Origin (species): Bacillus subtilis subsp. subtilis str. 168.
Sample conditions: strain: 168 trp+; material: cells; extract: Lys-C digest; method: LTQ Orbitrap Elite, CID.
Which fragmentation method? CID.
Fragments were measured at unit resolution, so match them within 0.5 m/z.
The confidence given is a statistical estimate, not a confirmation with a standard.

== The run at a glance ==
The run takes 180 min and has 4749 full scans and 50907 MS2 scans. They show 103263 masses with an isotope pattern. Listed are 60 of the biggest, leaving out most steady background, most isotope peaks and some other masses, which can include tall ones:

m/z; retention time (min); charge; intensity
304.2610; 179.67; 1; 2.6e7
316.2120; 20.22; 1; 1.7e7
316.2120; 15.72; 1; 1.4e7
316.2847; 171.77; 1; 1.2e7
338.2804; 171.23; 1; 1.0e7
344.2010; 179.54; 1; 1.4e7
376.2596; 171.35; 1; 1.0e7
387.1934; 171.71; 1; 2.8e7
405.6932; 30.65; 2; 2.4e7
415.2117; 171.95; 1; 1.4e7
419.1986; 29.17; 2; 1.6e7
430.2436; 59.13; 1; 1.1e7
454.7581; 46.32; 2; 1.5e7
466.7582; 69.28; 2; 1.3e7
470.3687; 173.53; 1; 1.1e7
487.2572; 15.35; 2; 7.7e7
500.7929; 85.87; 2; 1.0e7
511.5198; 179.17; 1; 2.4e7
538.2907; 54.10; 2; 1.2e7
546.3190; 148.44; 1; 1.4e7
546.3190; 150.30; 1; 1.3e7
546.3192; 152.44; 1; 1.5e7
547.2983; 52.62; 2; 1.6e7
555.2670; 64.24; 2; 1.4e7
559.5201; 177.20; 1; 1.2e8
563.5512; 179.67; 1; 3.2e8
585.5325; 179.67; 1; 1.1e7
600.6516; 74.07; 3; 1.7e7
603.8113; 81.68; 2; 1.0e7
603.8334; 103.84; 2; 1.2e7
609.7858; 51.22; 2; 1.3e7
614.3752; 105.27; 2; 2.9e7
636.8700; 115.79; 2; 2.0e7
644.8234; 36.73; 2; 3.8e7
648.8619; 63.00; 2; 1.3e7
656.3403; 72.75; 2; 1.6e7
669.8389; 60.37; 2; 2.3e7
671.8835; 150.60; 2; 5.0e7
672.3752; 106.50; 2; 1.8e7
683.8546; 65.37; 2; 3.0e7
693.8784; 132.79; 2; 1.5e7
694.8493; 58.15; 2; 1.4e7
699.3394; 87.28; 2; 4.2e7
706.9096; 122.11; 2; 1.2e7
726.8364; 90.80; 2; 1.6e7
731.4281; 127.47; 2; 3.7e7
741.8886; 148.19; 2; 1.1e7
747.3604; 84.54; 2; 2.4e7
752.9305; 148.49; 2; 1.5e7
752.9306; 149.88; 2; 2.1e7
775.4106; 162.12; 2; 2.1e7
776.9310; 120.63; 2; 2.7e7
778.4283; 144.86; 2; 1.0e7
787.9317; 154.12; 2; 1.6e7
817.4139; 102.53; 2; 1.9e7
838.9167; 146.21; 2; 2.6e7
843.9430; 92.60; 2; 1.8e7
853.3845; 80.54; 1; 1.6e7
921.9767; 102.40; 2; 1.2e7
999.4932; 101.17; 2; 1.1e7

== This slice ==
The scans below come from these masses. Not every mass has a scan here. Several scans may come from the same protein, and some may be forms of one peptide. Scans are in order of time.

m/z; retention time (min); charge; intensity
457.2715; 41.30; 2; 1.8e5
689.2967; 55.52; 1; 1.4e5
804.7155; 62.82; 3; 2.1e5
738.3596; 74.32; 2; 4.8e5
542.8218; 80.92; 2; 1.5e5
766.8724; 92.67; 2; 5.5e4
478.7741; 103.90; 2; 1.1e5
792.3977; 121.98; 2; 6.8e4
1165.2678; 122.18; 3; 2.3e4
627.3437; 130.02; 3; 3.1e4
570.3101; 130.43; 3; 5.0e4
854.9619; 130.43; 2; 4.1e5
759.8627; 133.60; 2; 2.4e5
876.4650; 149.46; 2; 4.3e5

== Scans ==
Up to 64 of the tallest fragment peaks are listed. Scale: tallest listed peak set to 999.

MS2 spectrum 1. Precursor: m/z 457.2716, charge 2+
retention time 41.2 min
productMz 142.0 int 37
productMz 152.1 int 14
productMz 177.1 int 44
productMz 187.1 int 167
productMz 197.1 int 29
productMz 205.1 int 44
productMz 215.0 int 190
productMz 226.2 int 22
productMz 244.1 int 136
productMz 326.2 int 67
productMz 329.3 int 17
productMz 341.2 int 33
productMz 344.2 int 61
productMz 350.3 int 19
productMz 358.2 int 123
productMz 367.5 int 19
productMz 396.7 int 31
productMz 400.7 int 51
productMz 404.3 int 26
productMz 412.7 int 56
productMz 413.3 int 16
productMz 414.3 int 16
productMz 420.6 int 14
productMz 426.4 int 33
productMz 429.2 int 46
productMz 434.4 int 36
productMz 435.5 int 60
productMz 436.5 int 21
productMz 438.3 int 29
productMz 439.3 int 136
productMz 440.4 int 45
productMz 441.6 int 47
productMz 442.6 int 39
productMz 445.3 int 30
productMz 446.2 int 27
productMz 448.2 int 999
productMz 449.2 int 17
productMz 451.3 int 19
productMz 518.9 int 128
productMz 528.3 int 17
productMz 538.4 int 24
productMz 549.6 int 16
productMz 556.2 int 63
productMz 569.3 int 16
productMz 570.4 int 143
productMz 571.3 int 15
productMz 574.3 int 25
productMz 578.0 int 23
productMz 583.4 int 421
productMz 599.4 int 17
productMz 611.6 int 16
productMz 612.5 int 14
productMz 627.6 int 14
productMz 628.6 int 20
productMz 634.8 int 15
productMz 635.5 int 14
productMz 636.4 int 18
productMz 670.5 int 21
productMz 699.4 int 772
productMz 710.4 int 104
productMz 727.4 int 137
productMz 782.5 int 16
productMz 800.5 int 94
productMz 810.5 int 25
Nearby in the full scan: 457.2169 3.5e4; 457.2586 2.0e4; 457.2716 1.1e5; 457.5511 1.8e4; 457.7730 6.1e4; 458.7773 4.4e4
Peptide matches:
#1 LTELVNPK | 0.99
Annotation: a2 (187.1); b2-H2O (197.1); b2 (215.0); y2-H2O (226.2); y2 (244.1); b3-H2O (326.2); b3 (344.2); y3 (358.2); y7(2+) (400.7); a4 (429.2); b4-H2O (439.3); b4-H2O+i (440.4); parent-H2O(2+) (448.2); b5-H2O (538.4); b5 (556.2); y5 (570.4); y5+i (571.3); b6 (670.5); y6 (699.4); y7 (800.5)

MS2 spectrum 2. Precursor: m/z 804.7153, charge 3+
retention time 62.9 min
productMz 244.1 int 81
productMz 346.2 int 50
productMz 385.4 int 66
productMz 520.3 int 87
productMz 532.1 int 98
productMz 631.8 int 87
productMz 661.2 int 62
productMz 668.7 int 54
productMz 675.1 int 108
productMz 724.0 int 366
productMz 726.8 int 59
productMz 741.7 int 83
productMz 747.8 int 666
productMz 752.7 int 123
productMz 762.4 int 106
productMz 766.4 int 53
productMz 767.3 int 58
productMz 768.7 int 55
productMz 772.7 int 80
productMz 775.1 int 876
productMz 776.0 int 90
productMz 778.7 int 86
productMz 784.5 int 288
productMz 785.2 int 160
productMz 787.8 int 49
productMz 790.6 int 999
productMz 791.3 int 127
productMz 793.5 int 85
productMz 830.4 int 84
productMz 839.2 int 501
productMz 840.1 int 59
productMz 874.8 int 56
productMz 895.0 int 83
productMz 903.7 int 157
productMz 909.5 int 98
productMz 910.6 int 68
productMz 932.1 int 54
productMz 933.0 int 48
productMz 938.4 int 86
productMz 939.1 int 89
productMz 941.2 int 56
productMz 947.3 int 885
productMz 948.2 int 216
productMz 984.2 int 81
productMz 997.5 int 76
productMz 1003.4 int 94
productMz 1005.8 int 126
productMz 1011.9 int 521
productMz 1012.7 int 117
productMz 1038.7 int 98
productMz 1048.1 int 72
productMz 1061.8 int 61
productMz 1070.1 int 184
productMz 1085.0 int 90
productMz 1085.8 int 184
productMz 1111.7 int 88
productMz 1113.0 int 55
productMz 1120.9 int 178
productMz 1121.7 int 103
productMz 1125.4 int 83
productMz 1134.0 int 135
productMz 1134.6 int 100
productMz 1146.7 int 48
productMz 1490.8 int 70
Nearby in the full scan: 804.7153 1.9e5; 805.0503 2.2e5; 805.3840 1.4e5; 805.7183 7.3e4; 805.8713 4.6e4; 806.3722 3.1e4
Peptide matches:
#1 (carb)-EAFESEKPARSVEFTEEQQK | 0.85
Annotation: b2 (244.1); y3-H2O (385.4); b4 (520.3); y4 (532.1); y16(3+) (631.8); y5 (661.2); y18(3+) (724.0); y12(2+) (726.8); y19(3+) (747.8); b13(2+) (752.7); y6 (762.4); y13(2+) (775.1); y14(2+) (839.2); y15(2+) (903.7); y7 (909.5); y7+i (910.6); b16-H2O(2+) (932.1); b16(2+) (941.2); y16(2+) (947.3); b17(2+) (1005.8); y17(2+) (1011.9); y8 (1038.7); y18(2+) (1085.0); y19-H2O(2+) (1111.7); y19(2+) (1120.9); b19(2+) (1134.0)

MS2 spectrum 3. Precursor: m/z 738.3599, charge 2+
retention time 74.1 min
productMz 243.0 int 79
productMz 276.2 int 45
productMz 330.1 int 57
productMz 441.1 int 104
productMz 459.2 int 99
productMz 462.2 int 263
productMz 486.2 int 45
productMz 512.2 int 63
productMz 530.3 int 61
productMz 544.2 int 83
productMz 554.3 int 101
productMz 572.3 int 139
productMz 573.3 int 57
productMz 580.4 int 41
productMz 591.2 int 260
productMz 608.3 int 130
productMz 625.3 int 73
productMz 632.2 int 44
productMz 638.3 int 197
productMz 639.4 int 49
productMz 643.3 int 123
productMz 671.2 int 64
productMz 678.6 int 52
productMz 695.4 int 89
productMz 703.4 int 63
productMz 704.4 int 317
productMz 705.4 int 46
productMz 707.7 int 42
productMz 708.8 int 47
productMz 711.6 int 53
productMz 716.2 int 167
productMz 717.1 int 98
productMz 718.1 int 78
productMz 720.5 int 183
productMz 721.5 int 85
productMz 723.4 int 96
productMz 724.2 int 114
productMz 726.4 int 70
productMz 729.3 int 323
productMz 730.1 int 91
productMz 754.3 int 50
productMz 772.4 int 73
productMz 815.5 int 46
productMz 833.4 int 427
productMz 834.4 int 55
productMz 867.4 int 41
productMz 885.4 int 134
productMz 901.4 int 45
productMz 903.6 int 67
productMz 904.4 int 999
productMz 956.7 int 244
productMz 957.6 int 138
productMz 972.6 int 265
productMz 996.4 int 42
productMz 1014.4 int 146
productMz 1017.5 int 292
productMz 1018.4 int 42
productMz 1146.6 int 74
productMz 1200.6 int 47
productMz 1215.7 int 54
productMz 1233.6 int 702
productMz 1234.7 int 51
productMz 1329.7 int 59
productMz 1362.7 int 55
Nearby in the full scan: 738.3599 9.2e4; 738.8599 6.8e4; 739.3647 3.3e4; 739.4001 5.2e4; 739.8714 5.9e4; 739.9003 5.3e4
Peptide matches:
#1 IESEIAELEGEEK | 0.99
Annotation: b2 (243.0); y2 (276.2); b3 (330.1); b4-H2O (441.1); b4 (459.2); y4 (462.2); a5 (544.2); b5-H2O (554.3); b5 (572.3); y5 (591.2); y11-H2O(2+) (608.3); b6-H2O (625.3); b6 (643.3); y6 (704.4); y6+i (705.4); parent-H2O(2+) (729.3); b7-H2O (754.3); b7 (772.4); y7-H2O (815.5); y7 (833.4); y7+i (834.4); b8-H2O (867.4); b8 (885.4); y8 (904.4); b9-H2O (996.4); b9 (1014.4); y9 (1017.5); y9+i (1018.4); y10 (1146.6); b11 (1200.6); y11-H2O (1215.7); y11 (1233.6); y11+i (1234.7); b12 (1329.7); y12 (1362.7)

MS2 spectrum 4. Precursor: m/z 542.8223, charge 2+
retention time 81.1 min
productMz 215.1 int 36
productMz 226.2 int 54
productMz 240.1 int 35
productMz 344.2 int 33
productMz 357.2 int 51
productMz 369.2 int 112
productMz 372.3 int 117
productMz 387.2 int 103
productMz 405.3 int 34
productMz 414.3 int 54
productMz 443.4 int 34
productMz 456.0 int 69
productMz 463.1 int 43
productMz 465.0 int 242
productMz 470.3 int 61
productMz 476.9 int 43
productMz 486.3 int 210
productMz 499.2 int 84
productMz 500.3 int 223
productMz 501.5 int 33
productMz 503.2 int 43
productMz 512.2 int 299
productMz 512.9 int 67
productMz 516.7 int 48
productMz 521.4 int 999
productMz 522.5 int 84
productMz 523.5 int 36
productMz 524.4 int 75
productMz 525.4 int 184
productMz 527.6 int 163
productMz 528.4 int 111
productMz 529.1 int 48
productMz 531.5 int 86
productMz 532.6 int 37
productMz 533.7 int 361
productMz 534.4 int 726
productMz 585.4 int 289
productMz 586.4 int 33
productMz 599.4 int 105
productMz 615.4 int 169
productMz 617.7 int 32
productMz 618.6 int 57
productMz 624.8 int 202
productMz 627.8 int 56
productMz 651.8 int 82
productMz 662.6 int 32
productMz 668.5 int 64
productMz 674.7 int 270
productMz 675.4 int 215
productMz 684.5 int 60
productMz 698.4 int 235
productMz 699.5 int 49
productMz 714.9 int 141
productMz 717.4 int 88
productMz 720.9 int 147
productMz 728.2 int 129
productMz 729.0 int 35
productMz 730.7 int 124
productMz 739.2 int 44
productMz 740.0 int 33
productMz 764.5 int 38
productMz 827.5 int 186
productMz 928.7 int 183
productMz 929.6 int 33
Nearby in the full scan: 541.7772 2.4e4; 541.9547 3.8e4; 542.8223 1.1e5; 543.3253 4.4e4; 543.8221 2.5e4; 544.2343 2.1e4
Peptide matches:
#1 (carb)-LTELVNPKK | 0.90
Annotation: b2-H2O (240.1); b3-H2O (369.2); y3 (372.3); b3 (387.2); y7(2+) (414.3); y8(2+) (465.0); y4 (486.3); b4 (500.3); b4+i (501.5); parent-H2O(2+) (533.7); y5 (585.4); y5+i (586.4); b5 (599.4); y6 (698.4); y6+i (699.5); y7 (827.5); y8 (928.7); y8+i (929.6)

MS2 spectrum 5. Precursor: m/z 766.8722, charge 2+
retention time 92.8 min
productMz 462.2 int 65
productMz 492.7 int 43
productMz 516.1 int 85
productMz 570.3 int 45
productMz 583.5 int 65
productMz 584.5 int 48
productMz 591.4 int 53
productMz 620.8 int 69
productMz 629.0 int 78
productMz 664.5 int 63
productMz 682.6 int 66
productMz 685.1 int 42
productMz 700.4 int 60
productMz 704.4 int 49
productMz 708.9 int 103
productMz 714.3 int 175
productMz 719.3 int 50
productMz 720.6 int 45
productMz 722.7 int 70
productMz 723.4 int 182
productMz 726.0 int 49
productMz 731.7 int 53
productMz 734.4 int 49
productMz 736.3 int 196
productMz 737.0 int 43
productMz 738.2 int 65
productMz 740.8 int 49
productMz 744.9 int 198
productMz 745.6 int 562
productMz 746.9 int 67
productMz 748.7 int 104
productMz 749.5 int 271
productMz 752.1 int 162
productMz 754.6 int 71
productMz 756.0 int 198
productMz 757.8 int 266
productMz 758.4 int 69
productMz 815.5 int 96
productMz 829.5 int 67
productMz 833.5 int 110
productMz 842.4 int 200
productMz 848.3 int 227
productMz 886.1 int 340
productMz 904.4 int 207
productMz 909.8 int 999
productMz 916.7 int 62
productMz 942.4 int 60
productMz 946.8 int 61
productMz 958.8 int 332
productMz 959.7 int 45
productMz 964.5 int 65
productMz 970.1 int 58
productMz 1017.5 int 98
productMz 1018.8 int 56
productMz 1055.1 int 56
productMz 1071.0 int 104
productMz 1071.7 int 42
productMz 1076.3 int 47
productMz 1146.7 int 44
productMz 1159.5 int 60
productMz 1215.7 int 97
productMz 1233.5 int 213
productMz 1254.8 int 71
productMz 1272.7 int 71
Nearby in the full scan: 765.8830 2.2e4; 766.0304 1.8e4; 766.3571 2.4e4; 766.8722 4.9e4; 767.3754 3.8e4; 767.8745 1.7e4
Compared with scan 3, this peptide measures about 57.02 Da heavier. Shared peaks include scan 3's y4, y5, y6, y7, y8, y9 and y11. Shifted by that mass: that scan's b4 to 516.1, b6 to 700.4, b7 to 829.5, b8 to 942.4, b9 to 1071.7.
Peptide matches:
#1 (cam)-IESEIAELEGEEK | 0.70
Annotation: y4 (462.2); b4 (516.1); y5 (591.4); b6 (700.4); y6 (704.4); parent-H2O(2+) (757.8); b7 (829.5); y7 (833.5); y8 (904.4); b8 (942.4); y9 (1017.5); b9 (1071.7); y11 (1233.5)

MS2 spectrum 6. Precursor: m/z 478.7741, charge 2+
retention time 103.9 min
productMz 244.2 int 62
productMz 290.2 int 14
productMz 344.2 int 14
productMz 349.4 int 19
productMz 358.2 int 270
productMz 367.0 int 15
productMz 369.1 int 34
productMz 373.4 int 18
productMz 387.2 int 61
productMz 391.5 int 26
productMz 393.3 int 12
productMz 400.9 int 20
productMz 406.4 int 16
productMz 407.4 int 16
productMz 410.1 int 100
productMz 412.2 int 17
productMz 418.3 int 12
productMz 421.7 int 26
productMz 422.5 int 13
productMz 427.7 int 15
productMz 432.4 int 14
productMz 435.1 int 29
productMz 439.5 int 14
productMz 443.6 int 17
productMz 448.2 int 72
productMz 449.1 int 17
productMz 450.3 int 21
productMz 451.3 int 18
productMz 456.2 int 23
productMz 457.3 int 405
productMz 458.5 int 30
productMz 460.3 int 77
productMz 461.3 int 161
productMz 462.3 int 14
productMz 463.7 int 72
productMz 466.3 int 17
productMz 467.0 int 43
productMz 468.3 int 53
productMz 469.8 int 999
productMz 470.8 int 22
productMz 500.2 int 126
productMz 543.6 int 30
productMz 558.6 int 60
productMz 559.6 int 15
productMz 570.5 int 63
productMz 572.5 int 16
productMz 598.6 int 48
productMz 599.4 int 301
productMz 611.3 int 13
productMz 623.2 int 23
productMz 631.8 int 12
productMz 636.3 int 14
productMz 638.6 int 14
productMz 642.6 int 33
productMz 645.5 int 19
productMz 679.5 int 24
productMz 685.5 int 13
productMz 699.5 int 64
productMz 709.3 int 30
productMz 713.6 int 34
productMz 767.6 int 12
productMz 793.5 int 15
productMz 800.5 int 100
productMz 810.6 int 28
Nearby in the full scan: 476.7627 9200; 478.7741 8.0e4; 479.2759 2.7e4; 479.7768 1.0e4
Compared with scan 1, the neutral mass is about 43.00 Da heavier. Shared peaks include that scan's y2, y3, y5, y6 and y7. Moved by the same mass: that scan's b3 to 387.2, b5 to 599.4, b6 to 713.6.
Peptide matches:
#1 (carb)-LTELVNPK | 0.90
Annotation: y2 (244.2); y3 (358.2); b3 (387.2); y4 (457.3); parent-H2O(2+) (469.8); b4 (500.2); y5 (570.5); b5 (599.4); y6 (699.5); b6 (713.6); y7 (800.5); b7 (810.6)

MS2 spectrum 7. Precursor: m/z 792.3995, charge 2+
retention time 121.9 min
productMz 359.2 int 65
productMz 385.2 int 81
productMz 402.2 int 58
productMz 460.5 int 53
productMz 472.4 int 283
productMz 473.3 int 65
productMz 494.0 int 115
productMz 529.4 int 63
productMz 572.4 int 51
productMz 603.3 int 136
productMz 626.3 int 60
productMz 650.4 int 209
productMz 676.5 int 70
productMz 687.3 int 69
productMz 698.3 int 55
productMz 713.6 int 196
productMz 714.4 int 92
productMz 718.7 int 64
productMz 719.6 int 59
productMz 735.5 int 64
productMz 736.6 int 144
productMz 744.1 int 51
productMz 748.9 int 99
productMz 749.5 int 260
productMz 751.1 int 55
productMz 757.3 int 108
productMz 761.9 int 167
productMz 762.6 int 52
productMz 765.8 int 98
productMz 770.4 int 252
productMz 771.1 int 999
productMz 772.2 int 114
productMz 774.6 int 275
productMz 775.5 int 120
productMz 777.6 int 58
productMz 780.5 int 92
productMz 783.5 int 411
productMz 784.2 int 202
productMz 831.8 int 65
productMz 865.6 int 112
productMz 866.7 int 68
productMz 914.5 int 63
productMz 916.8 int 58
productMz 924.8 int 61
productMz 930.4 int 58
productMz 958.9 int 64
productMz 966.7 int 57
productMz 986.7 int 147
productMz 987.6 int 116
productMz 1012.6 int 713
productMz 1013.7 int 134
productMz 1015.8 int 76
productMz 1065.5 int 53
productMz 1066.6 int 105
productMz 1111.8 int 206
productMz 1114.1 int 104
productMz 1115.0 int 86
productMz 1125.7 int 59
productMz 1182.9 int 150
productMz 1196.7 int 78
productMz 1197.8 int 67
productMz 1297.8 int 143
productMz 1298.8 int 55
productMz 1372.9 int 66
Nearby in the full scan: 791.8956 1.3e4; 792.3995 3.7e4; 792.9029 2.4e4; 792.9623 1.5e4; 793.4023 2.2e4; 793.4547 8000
Peptide matches:
#1 (carb)-DKDAVFEFEILSK | 0.85
Annotation: b3-NH3 (385.2); b3 (402.2); y4 (460.5); b4 (473.3); b5 (572.4); y12(2+) (713.6); y6 (736.6); parent-H2O(2+) (783.5); y7 (865.6); y7+i (866.7); y8 (1012.6); y8+i (1013.7); y9 (1111.8); y10 (1182.9); y11 (1297.8); y11+i (1298.8)

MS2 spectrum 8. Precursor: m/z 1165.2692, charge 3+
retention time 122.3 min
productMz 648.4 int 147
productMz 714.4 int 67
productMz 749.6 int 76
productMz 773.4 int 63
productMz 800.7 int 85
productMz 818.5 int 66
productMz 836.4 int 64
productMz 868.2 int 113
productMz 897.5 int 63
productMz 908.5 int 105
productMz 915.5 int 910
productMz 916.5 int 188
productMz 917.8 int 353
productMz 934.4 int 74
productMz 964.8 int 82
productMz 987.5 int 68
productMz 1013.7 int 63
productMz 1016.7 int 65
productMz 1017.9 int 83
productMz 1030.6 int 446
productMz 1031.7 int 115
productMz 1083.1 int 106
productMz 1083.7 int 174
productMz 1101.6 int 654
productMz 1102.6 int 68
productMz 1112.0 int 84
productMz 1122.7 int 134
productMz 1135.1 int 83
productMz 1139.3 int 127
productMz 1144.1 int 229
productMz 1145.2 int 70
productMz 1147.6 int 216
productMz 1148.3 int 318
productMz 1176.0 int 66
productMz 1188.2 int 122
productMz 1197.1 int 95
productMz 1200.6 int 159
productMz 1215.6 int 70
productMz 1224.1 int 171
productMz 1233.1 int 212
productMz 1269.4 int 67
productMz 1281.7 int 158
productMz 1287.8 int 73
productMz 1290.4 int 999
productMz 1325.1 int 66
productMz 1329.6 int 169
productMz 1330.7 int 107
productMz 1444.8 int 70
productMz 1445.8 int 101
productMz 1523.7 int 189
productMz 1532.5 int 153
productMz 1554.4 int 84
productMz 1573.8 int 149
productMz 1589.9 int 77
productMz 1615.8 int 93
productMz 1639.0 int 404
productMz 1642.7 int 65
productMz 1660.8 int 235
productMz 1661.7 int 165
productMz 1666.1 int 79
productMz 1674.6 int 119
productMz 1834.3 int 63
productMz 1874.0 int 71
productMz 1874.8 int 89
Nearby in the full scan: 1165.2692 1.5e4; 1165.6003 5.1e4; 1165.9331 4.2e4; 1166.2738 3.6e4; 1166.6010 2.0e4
Peptide matches:
#1 (carb)-QLHLLTSKPILYVANVSEDEVADPSGNENVAK | 0.75
#2 QLHLLTSK(carb)PILYVANVSEDEVADPSGNENVAK | 0.05
Positional isomers that this scan does not fully resolve.
Annotation for the first candidate: b5 (648.4); y7-NH3 (714.4); b6 (749.6); b7 (836.4); b15(2+) (868.2); y9-H2O (897.5); b16-H2O(2+) (908.5); y9 (915.5); y9+i (916.5); b16(2+) (917.8); b8 or y19-NH3(2+) (964.8); y28(3+) (987.5); b18-H2O(2+) (1016.7); y10 (1030.6); y10+i (1031.7); b19(2+) (1083.1); y11 (1101.6); y11+i (1102.6); b20(2+) (1147.6); b21-H2O(2+) (1188.2); b21(2+) (1197.1); y12 (1200.6); b22(2+) (1233.1); b11 (1287.8); b23(2+) (1290.4); y14 (1444.8); b28(2+) (1532.5); y15 (1573.8); b30(2+) (1639.0); y16 (1660.8); y16+i (1661.7); b31(2+) (1674.6); y18 (1874.0)

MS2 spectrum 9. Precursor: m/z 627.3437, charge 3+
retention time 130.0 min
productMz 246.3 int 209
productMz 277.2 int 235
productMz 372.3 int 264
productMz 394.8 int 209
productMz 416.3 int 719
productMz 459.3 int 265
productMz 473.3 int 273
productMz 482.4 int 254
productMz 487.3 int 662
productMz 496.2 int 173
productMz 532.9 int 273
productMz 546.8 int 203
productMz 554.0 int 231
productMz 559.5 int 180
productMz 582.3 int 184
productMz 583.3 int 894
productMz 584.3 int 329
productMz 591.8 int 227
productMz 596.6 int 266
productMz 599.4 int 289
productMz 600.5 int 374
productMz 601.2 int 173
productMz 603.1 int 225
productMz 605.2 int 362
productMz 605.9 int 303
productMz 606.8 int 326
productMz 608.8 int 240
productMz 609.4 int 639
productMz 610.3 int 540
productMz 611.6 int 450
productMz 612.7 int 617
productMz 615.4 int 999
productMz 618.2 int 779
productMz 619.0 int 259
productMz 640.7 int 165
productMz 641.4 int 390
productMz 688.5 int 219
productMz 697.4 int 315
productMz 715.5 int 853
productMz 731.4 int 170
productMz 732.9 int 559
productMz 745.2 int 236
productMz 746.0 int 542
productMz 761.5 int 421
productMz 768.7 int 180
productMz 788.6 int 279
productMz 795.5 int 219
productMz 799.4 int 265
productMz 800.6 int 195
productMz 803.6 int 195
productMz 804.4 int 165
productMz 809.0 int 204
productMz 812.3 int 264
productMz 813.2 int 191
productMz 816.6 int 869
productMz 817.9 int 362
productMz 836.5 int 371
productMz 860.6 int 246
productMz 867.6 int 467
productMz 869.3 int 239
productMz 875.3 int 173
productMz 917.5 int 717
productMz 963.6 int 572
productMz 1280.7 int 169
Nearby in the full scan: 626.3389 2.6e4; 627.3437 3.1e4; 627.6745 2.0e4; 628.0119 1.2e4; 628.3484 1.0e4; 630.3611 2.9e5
Peptide matches:
#1 (carb)-KTVPTAFEFTDIAGIVK | 0.65
#2 K(carb)TVPTAFEFTDIAGIVK | 0.10
Positional isomers that this scan does not fully resolve.
Annotation for the first candidate: y2 (246.3); b3 (372.3); b7(2+) (394.8); y4 (416.3); b8(2+) (459.3); y9(2+) (482.4); y5 (487.3); b9(2+) (532.9); y10(2+) (546.8); b10(2+) (583.3); y6 (600.5); b6 (641.4); b12-H2O(2+) (688.5); b12(2+) (697.4); y7 (715.5); b13(2+) (732.9); b14(2+) (761.5); b7 (788.6); y15-H2O(2+) (795.5); b15-H2O(2+) (809.0); y8 (816.6); b15(2+) (817.9); b16(2+) (867.6); b8 (917.5); y9 (963.6); b11 (1280.7)

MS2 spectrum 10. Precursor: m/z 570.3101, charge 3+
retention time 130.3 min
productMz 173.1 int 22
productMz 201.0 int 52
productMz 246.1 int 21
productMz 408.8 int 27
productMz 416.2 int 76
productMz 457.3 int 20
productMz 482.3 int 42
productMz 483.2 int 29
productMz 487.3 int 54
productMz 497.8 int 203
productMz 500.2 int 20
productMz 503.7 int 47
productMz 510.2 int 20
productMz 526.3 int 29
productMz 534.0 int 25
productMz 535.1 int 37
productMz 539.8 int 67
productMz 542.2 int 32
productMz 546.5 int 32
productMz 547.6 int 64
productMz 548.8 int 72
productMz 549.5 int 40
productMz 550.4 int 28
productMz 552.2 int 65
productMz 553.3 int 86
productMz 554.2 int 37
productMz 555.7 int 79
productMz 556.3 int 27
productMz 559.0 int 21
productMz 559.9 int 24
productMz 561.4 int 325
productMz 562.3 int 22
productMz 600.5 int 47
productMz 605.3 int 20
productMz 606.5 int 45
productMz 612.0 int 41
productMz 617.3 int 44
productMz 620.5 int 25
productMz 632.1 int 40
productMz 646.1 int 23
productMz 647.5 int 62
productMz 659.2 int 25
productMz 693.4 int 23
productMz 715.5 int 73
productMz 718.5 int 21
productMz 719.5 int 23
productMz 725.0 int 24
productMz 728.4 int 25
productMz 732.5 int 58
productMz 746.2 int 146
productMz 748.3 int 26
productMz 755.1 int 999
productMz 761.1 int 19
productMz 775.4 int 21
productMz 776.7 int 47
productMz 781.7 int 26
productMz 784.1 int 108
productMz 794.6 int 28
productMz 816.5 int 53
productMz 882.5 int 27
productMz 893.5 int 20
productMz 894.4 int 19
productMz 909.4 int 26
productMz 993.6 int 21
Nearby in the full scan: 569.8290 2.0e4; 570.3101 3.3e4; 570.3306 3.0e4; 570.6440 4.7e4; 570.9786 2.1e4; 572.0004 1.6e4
Peptide matches:
#1 TVPTAFEFTDIAGIVK | 0.99
Annotation: a2 (173.1); b2 (201.0); y2 (246.1); y8(2+) (408.8); y4 (416.2); y9(2+) (482.3); y5 (487.3); b9(2+) (497.8); y6 (600.5); b6 (617.3); y7 (715.5); b7-H2O (728.4); b7 or y14-H2O(2+) (746.2); y14(2+) (755.1); y8 (816.5); b8 (893.5)

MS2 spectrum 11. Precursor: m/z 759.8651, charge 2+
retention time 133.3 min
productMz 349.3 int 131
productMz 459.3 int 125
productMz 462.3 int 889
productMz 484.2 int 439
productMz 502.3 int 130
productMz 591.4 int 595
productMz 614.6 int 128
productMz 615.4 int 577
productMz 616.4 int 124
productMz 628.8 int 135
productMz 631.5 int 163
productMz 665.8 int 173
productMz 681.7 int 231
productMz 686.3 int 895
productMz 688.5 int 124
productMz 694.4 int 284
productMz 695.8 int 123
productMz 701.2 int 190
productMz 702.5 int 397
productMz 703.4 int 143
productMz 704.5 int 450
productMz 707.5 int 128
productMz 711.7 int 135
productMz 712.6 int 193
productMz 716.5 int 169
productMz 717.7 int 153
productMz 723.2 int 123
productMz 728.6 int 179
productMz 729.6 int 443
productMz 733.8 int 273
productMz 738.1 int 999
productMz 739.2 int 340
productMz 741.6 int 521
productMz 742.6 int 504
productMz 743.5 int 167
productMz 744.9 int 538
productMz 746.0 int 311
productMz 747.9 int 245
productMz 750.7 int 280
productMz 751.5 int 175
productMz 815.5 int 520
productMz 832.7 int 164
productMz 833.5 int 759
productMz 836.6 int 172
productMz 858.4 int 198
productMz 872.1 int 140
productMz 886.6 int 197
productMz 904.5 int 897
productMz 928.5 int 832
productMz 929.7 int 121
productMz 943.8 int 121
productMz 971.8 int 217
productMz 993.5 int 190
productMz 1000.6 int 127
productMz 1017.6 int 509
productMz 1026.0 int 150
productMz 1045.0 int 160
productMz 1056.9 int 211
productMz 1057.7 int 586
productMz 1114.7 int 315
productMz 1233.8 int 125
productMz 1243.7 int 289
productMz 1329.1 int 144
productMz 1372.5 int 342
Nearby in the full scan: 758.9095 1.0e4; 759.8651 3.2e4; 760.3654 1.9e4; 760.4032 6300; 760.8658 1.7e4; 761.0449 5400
Compared with scan 3, this peptide measures about 43.01 Da heavier. Shared peaks include scan 3's y4, y5, y6, y7, y8, y9 and y11. Shifted by that mass: that scan's b4 to 502.3, b5 to 615.4, b6 to 686.3, b7 to 815.5, b8 to 928.5.
Peptide matches:
#1 (carb)-IESEIAELEGEEK | 0.90
Annotation: y4 (462.3); b4-H2O (484.2); b4 (502.3); y5 (591.4); b5 (615.4); b5+i (616.4); b6 (686.3); y6 (704.5); b7 (815.5); y7 (833.5); y8-H2O (886.6); y8 (904.5); b8 (928.5); b8+i (929.7); y9-NH3 (1000.6); y9 (1017.6); b9 (1057.7); b10 (1114.7); y11 (1233.8); b11 (1243.7)

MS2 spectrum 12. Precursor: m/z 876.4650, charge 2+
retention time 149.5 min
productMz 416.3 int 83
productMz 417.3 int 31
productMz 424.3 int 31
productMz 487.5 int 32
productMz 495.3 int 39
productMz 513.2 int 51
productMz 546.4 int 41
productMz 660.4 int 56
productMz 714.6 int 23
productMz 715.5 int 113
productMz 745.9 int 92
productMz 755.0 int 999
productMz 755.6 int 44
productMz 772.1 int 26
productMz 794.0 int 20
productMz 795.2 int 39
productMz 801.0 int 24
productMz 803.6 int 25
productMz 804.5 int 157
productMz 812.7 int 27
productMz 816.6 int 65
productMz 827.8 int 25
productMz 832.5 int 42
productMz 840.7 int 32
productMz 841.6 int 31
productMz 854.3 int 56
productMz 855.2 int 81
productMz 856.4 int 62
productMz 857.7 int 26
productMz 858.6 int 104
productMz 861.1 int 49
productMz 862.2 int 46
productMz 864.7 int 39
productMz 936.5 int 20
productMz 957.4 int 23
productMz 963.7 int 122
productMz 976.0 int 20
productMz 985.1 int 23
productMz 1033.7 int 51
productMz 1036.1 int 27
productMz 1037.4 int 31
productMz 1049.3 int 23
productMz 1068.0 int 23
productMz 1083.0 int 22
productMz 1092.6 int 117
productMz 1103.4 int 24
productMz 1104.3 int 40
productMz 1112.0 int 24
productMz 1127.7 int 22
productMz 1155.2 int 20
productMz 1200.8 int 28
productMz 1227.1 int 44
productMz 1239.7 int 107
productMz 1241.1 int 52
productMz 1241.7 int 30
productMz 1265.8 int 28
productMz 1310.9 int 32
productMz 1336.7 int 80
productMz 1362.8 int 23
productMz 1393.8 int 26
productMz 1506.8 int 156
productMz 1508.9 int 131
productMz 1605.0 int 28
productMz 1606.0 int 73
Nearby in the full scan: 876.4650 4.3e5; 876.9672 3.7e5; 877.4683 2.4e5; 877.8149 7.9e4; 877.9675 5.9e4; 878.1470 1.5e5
Compared with scan 10, the neutral mass is about 43.01 Da heavier. The peaks in common include scan 10's y4, y5, y7, y8 and y14(2+). Moved by the same mass: scan 10's b6 to 660.4, b8 to 936.5.
Peptide matches:
#1 (carb)-TVPTAFEFTDIAGIVK | 0.85
Annotation: y4 (416.3); y4+i (417.3); b4-H2O (424.3); y5 (487.5); b5-H2O (495.3); b5 (513.2); b6 (660.4); y7 (715.5); y14-H2O(2+) (745.9); y14(2+) (755.0); y15(2+) (804.5); y8 (816.6); b8 (936.5); y9 (963.7); b9 (1037.4); y10 (1092.6); y11 (1239.7); b11 (1265.8); b12 (1336.7); b14 (1506.8); y14 (1508.9); b15 (1606.0)

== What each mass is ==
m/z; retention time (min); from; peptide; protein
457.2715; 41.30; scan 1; LTELVNPK; ychF
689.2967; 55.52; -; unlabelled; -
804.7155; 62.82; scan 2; (carb)-EAFESEKPARSVEFTEEQQK; ychF
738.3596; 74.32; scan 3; IESEIAELEGEEK; ychF
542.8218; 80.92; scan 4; (carb)-LTELVNPKK; ychF
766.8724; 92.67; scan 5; (cam)-IESEIAELEGEEK (uncertain); ychF, if the peptide is right
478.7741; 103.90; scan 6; (carb)-LTELVNPK; ychF
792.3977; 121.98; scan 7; (carb)-DKDAVFEFEILSK; ychF
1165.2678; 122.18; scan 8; (carb)-QLHLLTSKPILYVANVSEDEVADPSGNENVAK (site uncertain); ychF
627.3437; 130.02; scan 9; (carb)-KTVPTAFEFTDIAGIVK (uncertain); ychF, if the peptide is right
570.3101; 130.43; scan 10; TVPTAFEFTDIAGIVK; ychF
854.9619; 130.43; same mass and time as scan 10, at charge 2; TVPTAFEFTDIAGIVK; ychF
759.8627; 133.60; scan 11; (carb)-IESEIAELEGEEK; ychF
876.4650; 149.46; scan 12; (carb)-TVPTAFEFTDIAGIVK; ychF

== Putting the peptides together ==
- Scans 1, 2, 3, 4, 6, 7, 8, 10, 11 and 12: 7 peptides of Ribosome-binding ATPase YchF (ychF, P37518). These scans cover residues 54-78, 155-167, 170-189, 193-224 and 243-255 of its 366 residues. Scans 5 and 9 may belong here too.